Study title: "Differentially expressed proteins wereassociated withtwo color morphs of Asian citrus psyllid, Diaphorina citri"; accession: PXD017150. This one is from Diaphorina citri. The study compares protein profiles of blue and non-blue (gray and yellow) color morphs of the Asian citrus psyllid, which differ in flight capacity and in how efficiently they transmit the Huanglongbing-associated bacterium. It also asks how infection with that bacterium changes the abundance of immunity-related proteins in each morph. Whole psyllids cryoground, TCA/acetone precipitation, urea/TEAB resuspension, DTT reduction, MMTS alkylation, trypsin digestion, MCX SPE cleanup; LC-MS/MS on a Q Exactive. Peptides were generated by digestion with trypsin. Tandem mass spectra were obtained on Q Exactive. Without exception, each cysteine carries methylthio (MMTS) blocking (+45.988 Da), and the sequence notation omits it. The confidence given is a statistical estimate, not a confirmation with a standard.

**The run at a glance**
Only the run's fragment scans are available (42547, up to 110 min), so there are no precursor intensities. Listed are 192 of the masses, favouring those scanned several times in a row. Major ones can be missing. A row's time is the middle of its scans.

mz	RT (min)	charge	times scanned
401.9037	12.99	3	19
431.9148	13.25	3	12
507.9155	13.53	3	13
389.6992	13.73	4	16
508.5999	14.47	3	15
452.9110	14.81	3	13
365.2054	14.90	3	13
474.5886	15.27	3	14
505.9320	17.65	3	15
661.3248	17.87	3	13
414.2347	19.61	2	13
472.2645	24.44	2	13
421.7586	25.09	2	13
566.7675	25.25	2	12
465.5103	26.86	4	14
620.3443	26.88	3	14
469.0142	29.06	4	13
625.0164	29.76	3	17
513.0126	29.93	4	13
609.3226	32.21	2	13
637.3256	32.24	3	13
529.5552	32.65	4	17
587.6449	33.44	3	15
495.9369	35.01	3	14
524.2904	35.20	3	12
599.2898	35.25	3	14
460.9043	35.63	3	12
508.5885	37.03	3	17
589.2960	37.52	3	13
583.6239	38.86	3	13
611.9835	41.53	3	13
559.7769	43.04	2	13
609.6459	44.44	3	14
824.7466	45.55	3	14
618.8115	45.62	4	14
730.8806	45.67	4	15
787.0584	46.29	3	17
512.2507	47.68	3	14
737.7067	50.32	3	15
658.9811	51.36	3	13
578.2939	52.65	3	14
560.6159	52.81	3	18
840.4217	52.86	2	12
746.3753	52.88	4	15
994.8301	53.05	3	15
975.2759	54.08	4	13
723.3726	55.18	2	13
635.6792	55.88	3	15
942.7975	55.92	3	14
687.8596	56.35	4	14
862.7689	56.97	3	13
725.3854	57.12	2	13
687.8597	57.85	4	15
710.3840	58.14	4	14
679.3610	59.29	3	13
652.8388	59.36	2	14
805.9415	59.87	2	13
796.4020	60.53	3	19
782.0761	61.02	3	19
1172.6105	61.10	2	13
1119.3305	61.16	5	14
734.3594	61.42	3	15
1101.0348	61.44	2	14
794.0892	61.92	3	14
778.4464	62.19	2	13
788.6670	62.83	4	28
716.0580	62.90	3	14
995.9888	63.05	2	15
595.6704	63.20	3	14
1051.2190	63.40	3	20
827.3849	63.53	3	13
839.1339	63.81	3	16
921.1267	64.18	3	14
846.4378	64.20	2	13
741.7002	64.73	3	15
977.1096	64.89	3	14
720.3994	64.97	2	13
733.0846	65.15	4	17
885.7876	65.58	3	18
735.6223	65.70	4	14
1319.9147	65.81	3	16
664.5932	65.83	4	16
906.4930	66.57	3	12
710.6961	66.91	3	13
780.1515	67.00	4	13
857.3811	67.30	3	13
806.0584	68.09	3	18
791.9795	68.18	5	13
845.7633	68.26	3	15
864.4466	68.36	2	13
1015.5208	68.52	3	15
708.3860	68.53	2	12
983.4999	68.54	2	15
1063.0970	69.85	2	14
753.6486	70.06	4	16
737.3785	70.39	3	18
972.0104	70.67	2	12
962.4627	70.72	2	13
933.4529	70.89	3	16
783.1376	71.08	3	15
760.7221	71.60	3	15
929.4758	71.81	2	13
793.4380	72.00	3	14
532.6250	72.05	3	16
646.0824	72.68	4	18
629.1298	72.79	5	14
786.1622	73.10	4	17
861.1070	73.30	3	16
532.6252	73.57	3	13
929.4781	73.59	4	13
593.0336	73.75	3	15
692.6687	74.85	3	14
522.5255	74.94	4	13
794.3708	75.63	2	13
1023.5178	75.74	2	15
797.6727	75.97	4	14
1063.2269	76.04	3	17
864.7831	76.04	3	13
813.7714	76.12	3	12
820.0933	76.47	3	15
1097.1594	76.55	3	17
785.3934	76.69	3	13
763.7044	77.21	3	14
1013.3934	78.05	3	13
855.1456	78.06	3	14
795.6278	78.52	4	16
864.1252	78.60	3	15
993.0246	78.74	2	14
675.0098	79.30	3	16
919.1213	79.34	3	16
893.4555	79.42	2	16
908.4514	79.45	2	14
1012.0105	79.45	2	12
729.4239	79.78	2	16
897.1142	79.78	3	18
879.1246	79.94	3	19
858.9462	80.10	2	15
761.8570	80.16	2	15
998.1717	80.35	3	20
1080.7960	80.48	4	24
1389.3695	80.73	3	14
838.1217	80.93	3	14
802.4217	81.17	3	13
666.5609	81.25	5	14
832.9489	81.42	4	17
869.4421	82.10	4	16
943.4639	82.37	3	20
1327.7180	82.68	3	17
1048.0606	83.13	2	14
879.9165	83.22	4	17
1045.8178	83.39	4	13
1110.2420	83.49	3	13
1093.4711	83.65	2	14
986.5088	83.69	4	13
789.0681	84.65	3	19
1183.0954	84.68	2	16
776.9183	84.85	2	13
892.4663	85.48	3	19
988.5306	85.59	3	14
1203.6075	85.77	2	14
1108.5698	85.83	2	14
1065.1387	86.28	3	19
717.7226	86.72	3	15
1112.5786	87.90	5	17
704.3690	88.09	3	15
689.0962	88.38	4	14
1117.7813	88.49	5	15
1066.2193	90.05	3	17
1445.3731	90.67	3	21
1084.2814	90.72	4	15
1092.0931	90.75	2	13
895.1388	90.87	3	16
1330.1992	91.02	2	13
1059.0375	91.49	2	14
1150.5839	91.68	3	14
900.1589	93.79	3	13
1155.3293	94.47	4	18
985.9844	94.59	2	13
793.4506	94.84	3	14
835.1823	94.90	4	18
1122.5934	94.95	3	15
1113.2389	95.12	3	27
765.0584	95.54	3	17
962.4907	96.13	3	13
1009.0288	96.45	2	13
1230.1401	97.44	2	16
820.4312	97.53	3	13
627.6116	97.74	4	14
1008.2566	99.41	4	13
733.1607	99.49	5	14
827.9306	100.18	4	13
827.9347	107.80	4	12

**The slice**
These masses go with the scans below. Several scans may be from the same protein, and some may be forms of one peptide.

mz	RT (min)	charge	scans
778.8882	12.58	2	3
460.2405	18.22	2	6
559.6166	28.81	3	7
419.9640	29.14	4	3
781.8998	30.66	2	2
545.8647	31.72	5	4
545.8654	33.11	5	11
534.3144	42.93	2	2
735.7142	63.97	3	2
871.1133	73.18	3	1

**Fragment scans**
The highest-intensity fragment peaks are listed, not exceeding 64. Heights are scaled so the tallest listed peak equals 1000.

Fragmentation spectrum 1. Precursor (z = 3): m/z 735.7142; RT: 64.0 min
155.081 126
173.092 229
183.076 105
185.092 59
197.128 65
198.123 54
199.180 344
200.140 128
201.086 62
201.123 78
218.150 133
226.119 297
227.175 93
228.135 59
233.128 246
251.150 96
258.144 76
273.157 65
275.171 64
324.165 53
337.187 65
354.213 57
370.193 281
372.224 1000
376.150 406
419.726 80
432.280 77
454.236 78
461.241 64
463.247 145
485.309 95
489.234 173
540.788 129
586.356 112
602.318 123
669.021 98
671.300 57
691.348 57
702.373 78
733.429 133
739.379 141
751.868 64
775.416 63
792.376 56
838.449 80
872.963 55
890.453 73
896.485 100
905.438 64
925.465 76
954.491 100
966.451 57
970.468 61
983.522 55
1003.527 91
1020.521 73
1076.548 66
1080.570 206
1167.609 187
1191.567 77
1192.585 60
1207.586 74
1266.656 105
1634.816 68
Top candidate: EAPYDIIHVSPSYFTIPQK
Probability: 99%
From: protein-L-isoaspartate(D-aspartate) O-methyltransferase (LOC103508051, A0A1S3CZA0)
Assigned peaks:
ion	m/z
a2	173.092
b2-18	183.076
b2	201.086
y2-17	258.144
y2	275.171
int HVS	324.165
y3-18	354.213
y3	372.224
int PYD	376.150
y4	485.309
int PYDI	489.234
y9^2+	540.788
y5	586.356
int PYDII	602.318
y17^3+	669.021
b6-18	671.300
y12^2+	702.373
y6	733.429
int PYDIIH	739.379
y15^2+	872.963
y7	896.485
y16^2+	954.491
y8	983.522
b9-18	1020.521
y9	1080.570
y10	1167.609
y11	1266.656

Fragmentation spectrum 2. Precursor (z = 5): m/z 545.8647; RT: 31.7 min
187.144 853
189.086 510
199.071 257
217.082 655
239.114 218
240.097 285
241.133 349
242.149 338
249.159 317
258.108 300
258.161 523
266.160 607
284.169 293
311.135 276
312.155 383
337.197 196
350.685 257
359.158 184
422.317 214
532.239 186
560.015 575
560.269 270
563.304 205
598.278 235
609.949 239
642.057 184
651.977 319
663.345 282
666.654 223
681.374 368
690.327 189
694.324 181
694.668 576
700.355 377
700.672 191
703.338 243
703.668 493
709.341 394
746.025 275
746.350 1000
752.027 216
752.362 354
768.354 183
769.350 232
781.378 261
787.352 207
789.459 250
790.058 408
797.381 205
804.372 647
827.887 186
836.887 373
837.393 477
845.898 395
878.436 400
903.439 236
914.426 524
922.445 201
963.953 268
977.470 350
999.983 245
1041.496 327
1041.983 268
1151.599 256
Top candidate: AADTLQQAVHEATGHKDHDHAAHKH
Probability: 99%
From: Uncharacterized protein LOC108253232 (LOC108253232, A0A3Q0JB07)
Assigned peaks:
ion	m/z
b3-18	240.097
b3	258.108
y2-18	266.160
y2	284.169
int AHK	337.197
y6^2+	350.685
b4	359.158
y5	563.304
y10^2+	598.278
y16^3+	609.949
y18^3+	666.654
y6	700.355
y19^3+	709.341
y20^3+	752.027
y20^3+ isotope	752.362
y14^2+	781.378
y7-18	797.381
y15-18^2+	836.887
y15-17^2+	837.393
y15^2+	845.898
b17-18^2+	878.436
y16^2+	914.426
y17^2+	963.953

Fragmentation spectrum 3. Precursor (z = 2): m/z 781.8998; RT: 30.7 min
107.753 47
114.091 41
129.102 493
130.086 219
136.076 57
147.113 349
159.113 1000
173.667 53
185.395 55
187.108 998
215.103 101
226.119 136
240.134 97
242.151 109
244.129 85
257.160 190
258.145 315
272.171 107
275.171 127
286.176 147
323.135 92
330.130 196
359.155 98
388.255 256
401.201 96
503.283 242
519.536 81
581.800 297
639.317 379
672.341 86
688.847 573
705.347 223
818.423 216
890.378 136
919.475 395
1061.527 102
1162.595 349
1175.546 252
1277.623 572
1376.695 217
Top candidate: SVVN[+0.9840]DKTLSDDLQK
Probability: 99%
From: Uncharacterized protein LOC108253232 (LOC108253232, A0A3Q0JB07)
Assigned peaks:
ion	m/z
y1-18	129.102
y1-17	130.086
y1	147.113
a2	159.113
b2	187.108
int VN[+0.9840]	215.103
int LQ	242.151
int DK	244.129
y2-18	257.160
y2-17	258.145
y2	275.171
b3	286.176
int VN[+0.9840]D	330.130
int N[+0.9840]DK	359.155
y3	388.255
b4	401.201
y4	503.283
y10^2+	581.800
y11^2+	639.317
y12^2+	688.847
y6	705.347
y7	818.423
y8	919.475
y10	1162.595
b11	1175.546
y11	1277.623
y12	1376.695

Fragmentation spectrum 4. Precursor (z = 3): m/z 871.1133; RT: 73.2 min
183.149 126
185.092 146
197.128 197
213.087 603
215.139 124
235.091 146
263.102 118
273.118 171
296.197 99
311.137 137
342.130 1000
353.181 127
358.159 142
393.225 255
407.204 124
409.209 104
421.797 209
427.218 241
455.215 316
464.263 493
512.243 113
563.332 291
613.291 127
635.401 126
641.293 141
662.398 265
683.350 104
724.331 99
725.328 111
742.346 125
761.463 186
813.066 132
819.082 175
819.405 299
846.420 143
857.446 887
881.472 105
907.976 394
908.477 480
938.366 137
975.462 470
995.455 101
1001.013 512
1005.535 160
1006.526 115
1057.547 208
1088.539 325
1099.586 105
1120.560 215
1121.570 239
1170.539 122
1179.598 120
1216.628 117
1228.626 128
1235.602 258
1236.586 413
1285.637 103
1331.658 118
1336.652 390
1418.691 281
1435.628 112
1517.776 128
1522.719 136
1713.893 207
Top candidate: GVPDEIWTPVVSDKIEYLYMTR
Probability: 99%
From: Carboxylic ester hydrolase (LOC103517030, A0A3Q0J9A7)
Assigned peaks:
ion	m/z
int PVV	296.197
int PDE	342.130
int DEI	358.159
y3	407.204
int PDEI	455.215
int PDEIW	641.293
y5	683.350
y20^3+	819.082
y6	846.420
y14^2+	857.446
y15^2+	907.976
y15^2+ isotope	908.477
y7	975.462
y16^2+	1001.013
y17^2+	1057.547
y8	1088.539
y19^2+	1179.598
y9	1216.628
y10	1331.658
y11	1418.691
y12	1517.776
y14	1713.893
Probable second peptide in the scan: MSGGATDDDEVVVAAFR/2 at m/z 870.40, with y3 393.225, y4 464.263, y5 563.332, y6 662.398, y7 761.463, y9 1005.535, y10 1120.560

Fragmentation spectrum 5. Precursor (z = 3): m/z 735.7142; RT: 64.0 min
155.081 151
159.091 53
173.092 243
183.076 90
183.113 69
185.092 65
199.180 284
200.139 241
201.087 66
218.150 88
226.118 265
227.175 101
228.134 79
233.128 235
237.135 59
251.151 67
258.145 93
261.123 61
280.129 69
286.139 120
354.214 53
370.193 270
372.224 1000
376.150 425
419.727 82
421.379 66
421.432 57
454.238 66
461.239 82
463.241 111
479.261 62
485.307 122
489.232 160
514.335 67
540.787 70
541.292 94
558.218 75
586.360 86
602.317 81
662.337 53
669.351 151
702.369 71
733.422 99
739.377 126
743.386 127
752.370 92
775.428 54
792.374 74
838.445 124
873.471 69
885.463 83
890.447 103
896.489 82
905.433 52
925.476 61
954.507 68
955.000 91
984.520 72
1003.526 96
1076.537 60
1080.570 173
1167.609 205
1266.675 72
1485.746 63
The same precursor as scan 1 and at about the same time. Recurring here: scan 1's y6, y7, y9, y9^2+, y10, y11, y12^2+ and y16^2+.
Top candidate: EAPYDIIHVSPSYFTIPQK
Probability: 99%
From: protein-L-isoaspartate(D-aspartate) O-methyltransferase (LOC103508051, A0A1S3CZA0)
Assigned peaks:
ion	m/z
a2	173.092
b2-18	183.076
b2	201.087
y2-17	258.145
b3-18	280.129
y3-18	354.214
y3	372.224
int PYD	376.150
int DIIH	479.261
y4	485.307
int PYDI	489.232
y9^2+	540.787
y9^2+ isotope	541.292
b5-18	558.218
y5	586.360
int PYDII	602.317
y12^2+	702.369
y6	733.422
int PYDIIH	739.377
y7	896.489
y16^2+	954.507
y9	1080.570
y10	1167.609
y11	1266.675

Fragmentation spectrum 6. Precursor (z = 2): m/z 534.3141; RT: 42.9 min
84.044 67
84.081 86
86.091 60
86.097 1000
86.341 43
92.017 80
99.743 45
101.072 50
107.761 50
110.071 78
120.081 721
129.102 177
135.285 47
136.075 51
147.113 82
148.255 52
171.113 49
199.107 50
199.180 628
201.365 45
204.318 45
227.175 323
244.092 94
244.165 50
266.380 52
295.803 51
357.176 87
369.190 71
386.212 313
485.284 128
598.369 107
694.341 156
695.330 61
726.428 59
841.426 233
Top candidate: LLDQLVPGGR
Probability: 99%
From: protein-L-isoaspartate(D-aspartate) O-methyltransferase (LOC103508051, A0A1S3CZA0)
Assigned peaks:
ion	m/z
immonium Q-17	84.044
immonium L/I	86.097
immonium Q	101.072
a2	199.180
b2	227.175
int DQ	244.092
int LDQ	357.176
y4-17	369.190
y4	386.212
y5	485.284
y6	598.369
y7	726.428

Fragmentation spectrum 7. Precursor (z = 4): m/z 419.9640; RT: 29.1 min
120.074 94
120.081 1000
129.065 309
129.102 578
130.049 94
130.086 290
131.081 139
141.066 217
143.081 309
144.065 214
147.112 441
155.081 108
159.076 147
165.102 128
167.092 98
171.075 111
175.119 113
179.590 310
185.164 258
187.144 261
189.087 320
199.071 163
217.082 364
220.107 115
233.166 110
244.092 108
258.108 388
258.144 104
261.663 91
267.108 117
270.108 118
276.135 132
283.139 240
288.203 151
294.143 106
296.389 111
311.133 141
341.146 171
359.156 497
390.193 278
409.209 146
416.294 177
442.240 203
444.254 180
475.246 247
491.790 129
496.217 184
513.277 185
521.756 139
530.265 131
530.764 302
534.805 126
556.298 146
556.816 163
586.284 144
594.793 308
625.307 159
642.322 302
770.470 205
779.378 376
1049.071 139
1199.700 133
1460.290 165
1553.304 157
Relative to scan 2, this peptide measures about 1048.46 Da lighter. The peaks in common include scan 2's b3 and b4. Shifted by that mass, divided by the ion's charge: that scan's y16^2+ to 390.193 (y7^2+ here).
Top candidate: AADTLQQAVHEATGHK
Probability: 99%
From: Uncharacterized protein LOC108253232 (LOC108253232, A0A3Q0JB07)
Assigned peaks:
ion	m/z
y1-18	129.102
y1-17	130.086
b2	143.081
y1	147.112
b3	258.108
b4-18	341.146
b4	359.156
y7^2+	390.193
y4	442.240
y9^2+	475.246
y5	513.277
y10-18^2+	530.265
y10-17^2+	530.764
y11-17^2+	594.793
y6	642.322
y7	779.378

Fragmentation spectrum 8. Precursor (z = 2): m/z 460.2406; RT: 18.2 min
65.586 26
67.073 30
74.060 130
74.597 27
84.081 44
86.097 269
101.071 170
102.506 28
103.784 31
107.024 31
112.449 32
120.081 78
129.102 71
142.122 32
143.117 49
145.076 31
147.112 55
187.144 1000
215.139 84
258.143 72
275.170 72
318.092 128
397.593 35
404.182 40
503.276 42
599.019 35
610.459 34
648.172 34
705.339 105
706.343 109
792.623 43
Against scan 3, the neutral mass is about 643.32 Da lighter. Recurring here: that scan's y1, y2, y4 and y6.
Top candidate: TLSDDLQK
Probability: 98%
From: Uncharacterized protein LOC108253232 (LOC108253232, A0A3Q0JB07)
Assigned peaks:
ion	m/z
a1	74.060
immonium K-17	84.081
immonium L/I	86.097
immonium Q	101.071
y1-18	129.102
y1	147.112
a2	187.144
b2	215.139
y2-17	258.143
y2	275.170
int SDD	318.092
y4	503.276
y6	705.339

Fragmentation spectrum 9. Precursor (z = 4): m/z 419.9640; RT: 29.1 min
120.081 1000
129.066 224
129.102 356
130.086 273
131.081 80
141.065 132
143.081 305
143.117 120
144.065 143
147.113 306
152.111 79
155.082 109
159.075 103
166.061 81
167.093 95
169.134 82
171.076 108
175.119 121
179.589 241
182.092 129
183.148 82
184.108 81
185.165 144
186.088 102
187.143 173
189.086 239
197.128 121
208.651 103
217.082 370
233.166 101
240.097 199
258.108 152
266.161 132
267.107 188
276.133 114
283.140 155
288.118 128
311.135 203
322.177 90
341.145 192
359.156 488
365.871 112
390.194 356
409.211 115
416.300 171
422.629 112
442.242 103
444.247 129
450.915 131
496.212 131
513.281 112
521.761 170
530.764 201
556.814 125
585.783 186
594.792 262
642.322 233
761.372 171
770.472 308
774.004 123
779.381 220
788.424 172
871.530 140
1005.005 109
Same precursor as scan 7 and at about the same time. Recurring here: that scan's b3, b4, y1, y4, y5, y6, y7 and y7^2+.
Top candidate: AADTLQQAVHEATGHK
Probability: 99%
From: Uncharacterized protein LOC108253232 (LOC108253232, A0A3Q0JB07)
Assigned peaks:
ion	m/z
y1-18	129.102
y1-17	130.086
b2	143.081
y1	147.113
b3-18	240.097
b3	258.108
y2-18	266.161
int ADT	288.118
b4-18	341.145
b4	359.156
y7^2+	390.194
y4	442.242
y5	513.281
y10-17^2+	530.764
y11-17^2+	594.792
y6	642.322
y7-18	761.372
y7	779.381

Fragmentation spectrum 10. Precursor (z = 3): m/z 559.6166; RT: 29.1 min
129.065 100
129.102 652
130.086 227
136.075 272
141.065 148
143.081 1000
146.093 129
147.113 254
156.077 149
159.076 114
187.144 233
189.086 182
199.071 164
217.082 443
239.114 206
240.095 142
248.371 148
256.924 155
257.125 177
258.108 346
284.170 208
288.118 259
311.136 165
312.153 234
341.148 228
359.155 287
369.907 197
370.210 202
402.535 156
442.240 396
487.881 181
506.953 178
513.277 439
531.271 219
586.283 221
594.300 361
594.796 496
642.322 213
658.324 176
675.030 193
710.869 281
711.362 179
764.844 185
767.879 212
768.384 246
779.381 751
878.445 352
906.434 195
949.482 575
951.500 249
Same neutral mass as scan 7, at another charge and at about the same time. Shared peaks include scan 7's b2, b3, b4, y1, y4, y5, y6 and y7.
Top candidate: AADTLQQAVHEATGHK
Probability: 99%
From: Uncharacterized protein LOC108253232 (LOC108253232, A0A3Q0JB07)
Assigned peaks:
ion	m/z
y1-18	129.102
y1-17	130.086
int TG-18	141.065
b2	143.081
y1	147.113
int TG	159.076
int DT-28	189.086
int DT-18	199.071
int DT	217.082
b3-18	240.095
int QQ	257.125
b3	258.108
y2	284.170
int ADT	288.118
b4-18	341.148
b4	359.155
int LQQ	370.210
y4	442.240
y5	513.277
y11-18^2+	594.300
y11-17^2+	594.796
y6	642.322
y14^2+	767.879
y14^2+ isotope	768.384
y7	779.381
y8	878.445
y9	949.482

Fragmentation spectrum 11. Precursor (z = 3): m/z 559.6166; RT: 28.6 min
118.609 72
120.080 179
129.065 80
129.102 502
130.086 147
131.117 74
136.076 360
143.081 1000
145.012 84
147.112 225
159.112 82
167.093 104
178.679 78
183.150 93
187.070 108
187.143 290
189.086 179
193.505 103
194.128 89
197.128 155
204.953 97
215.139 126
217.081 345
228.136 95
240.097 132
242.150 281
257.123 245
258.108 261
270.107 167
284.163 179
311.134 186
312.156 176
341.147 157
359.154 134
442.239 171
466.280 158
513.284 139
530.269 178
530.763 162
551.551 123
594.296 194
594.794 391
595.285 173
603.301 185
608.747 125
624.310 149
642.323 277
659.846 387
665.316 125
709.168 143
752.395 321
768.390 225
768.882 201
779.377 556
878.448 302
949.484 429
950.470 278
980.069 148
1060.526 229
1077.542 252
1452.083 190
The same precursor as scan 10. Shared peaks include scan 10's b4, y1, y4, y5, y6, y7, y8 and y9.
Top candidate: AADTLQQAVHEATGHK
Probability: 99%
From: Uncharacterized protein LOC108253232 (LOC108253232, A0A3Q0JB07)
Assigned peaks:
ion	m/z
y1-18	129.102
y1-17	130.086
b2	143.081
y1	147.112
int AD	187.070
int TL-28	187.143
int DT-28	189.086
int TL-18	197.128
int TL	215.139
int DT	217.081
b3-18	240.097
int LQ	242.150
int QQ	257.123
b3	258.108
b4-18	341.147
b4	359.154
y4	442.239
y5	513.284
y10-18^2+	530.269
y10-17^2+	530.763
y11-18^2+	594.296
y11-17^2+	594.794
y11^2+	603.301
y6-18	624.310
y6	642.323
y12^2+	659.846
y7	779.377
y8	878.448
y9	949.484
y10-17	1060.526
y10	1077.542

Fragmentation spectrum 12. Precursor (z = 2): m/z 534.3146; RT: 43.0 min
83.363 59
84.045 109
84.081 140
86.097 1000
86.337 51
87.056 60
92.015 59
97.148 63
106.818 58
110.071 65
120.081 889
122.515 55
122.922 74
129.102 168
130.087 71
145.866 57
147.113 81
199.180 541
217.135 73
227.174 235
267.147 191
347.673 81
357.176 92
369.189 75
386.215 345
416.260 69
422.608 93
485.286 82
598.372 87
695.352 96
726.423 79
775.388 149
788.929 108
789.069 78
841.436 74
The same precursor as scan 6 and at about the same time. The peaks in common include scan 6's b2, y4, y5, y6 and y7.
Top candidate: LLDQLVPGGR
Probability: 99%
From: protein-L-isoaspartate(D-aspartate) O-methyltransferase (LOC103508051, A0A1S3CZA0)
Assigned peaks:
ion	m/z
immonium Q-17	84.045
immonium L/I	86.097
a2	199.180
b2	227.174
int LDQ	357.176
y4-17	369.189
y4	386.215
y5	485.286
y6	598.372
y7	726.423
y8	841.436

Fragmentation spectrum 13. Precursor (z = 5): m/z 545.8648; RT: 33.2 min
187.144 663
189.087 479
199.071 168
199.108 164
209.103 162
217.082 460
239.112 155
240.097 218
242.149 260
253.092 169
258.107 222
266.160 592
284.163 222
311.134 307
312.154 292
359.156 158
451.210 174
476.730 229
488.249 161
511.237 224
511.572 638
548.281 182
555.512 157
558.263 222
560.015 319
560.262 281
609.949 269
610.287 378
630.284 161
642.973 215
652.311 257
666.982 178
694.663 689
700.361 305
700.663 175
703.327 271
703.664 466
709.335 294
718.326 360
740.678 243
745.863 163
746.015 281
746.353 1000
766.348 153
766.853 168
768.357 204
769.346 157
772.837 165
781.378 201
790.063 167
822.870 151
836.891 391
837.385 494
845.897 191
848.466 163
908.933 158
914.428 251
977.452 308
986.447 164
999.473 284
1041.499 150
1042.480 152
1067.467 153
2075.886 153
Same precursor as scan 2. Recurring here: scan 2's b3, b4, y6, y14^2+, y15^2+, y16^2+, y16^3+ and y19^3+.
Top candidate: AADTLQQAVHEATGHKDHDHAAHKH
Probability: 99%
From: Uncharacterized protein LOC108253232 (LOC108253232, A0A3Q0JB07)
Assigned peaks:
ion	m/z
b3-18	240.097
b3	258.107
y2-18	266.160
b4	359.156
y8^2+	476.730
y16^3+	609.949
y16^3+ isotope	610.287
y17^3+	642.973
y6	700.361
y19^3+	709.335
y13^2+	745.863
y14^2+	781.378
y15-18^2+	836.891
y15-17^2+	837.385
y15^2+	845.897
y16^2+	914.428
y18^2+	999.473
y9	1067.467

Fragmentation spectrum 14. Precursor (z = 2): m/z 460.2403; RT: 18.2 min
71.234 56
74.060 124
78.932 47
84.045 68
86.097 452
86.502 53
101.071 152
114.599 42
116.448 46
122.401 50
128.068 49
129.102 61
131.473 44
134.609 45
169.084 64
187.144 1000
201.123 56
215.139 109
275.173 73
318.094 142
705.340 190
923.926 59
The same precursor as scan 8 and at about the same time. Recurring here: scan 8's b2, y2 and y6.
Top candidate: TLSDDLQK
Probability: 75%
Could also be: anything else [25%]
From: Uncharacterized protein LOC108253232 (LOC108253232, A0A3Q0JB07), if the peptide is right
Assigned peaks:
ion	m/z
a1	74.060
immonium Q-17	84.045
immonium L/I	86.097
immonium Q	101.071
y1-18	129.102
a2	187.144
int LS	201.123
b2	215.139
y2	275.173
int SDD	318.094
y6	705.340

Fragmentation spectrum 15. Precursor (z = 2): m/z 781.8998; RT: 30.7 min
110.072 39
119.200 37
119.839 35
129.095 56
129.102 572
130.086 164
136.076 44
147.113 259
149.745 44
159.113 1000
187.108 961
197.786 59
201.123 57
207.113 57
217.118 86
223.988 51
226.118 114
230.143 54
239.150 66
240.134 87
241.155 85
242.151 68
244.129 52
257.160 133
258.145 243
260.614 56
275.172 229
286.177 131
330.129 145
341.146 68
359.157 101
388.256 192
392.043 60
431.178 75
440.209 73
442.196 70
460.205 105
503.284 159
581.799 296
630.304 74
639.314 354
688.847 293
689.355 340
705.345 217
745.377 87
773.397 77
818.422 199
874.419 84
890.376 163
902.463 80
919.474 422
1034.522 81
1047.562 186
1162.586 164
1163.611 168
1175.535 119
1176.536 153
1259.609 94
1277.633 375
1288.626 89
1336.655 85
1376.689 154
Same precursor as scan 3 and at about the same time. Recurring here: that scan's y7, y8, y10, y10^2+, y11, y11^2+, y12 and y12^2+.
Top candidate: SVVN[+0.9840]DKTLSDDLQK
Probability: 99%
From: Uncharacterized protein LOC108253232 (LOC108253232, A0A3Q0JB07)
Assigned peaks:
ion	m/z
y1-18	129.102
y1-17	130.086
y1	147.113
a2	159.113
b2	187.108
int LS	201.123
int LQ	242.151
int DK	244.129
y2-18	257.160
y2-17	258.145
y2	275.172
b3	286.177
int VN[+0.9840]D	330.129
int N[+0.9840]DK	359.157
y3	388.256
int LSDD	431.178
int N[+0.9840]DKT	460.205
y4	503.284
y10^2+	581.799
y11-18^2+	630.304
y11^2+	639.314
y12^2+	688.847
y12^2+ isotope	689.355
y6	705.345
b7	745.377
precursor-17^2+	773.397
y7	818.422
y8	919.474
y9	1047.562
y10	1162.586
b11	1175.535
b11 isotope	1176.536
y11-18	1259.609
y11	1277.633
b12	1288.626
y12	1376.689

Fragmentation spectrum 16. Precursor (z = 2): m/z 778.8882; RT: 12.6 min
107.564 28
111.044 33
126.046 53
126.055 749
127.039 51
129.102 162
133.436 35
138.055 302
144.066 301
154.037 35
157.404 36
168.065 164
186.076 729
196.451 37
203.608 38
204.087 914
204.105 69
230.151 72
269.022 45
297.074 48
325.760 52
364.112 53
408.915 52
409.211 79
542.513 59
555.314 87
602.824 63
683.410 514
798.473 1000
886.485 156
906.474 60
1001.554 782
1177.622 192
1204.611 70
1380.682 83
Top candidate: unknown

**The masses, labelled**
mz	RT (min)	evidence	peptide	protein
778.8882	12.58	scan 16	not assigned	-
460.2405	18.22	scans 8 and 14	TLSDDLQK	Uncharacterized protein LOC108253232 (A0A3Q0JB07)
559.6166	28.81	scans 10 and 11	AADTLQQAVHEATGHK	Uncharacterized protein LOC108253232 (A0A3Q0JB07)
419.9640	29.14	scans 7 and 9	AADTLQQAVHEATGHK	Uncharacterized protein LOC108253232 (A0A3Q0JB07)
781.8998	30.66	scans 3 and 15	SVVN[+0.9840]DKTLSDDLQK	Uncharacterized protein LOC108253232 (A0A3Q0JB07)
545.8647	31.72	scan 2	AADTLQQAVHEATGHKDHDHAAHKH	Uncharacterized protein LOC108253232 (A0A3Q0JB07)
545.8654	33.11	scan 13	AADTLQQAVHEATGHKDHDHAAHKH	Uncharacterized protein LOC108253232 (A0A3Q0JB07)
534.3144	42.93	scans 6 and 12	LLDQLVPGGR	protein-L-isoaspartate(D-aspartate) O-methyltransferase (A0A1S3CZA0)
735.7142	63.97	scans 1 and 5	EAPYDIIHVSPSYFTIPQK	protein-L-isoaspartate(D-aspartate) O-methyltransferase (A0A1S3CZA0)
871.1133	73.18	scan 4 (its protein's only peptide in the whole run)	GVPDEIWTPVVSDKIEYLYMTR	Carboxylic ester hydrolase (A0A3Q0J9A7) (rests on one peptide)

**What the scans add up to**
- Scans 1, 5, 6 and 12: 2 peptides of protein-L-isoaspartate(D-aspartate) O-methyltransferase (LOC103508051, A0A1S3CZA0). These scans cover residues 191-219 of its 540 residues.
- Scans 2, 3, 7, 8, 9, 10, 11, 13 and 15: 4 peptides of Uncharacterized protein LOC108253232 (LOC108253232, A0A3Q0JB07). These scans cover residues 156-169 and 181-205 of its 205 residues. Scan 14 may belong here too.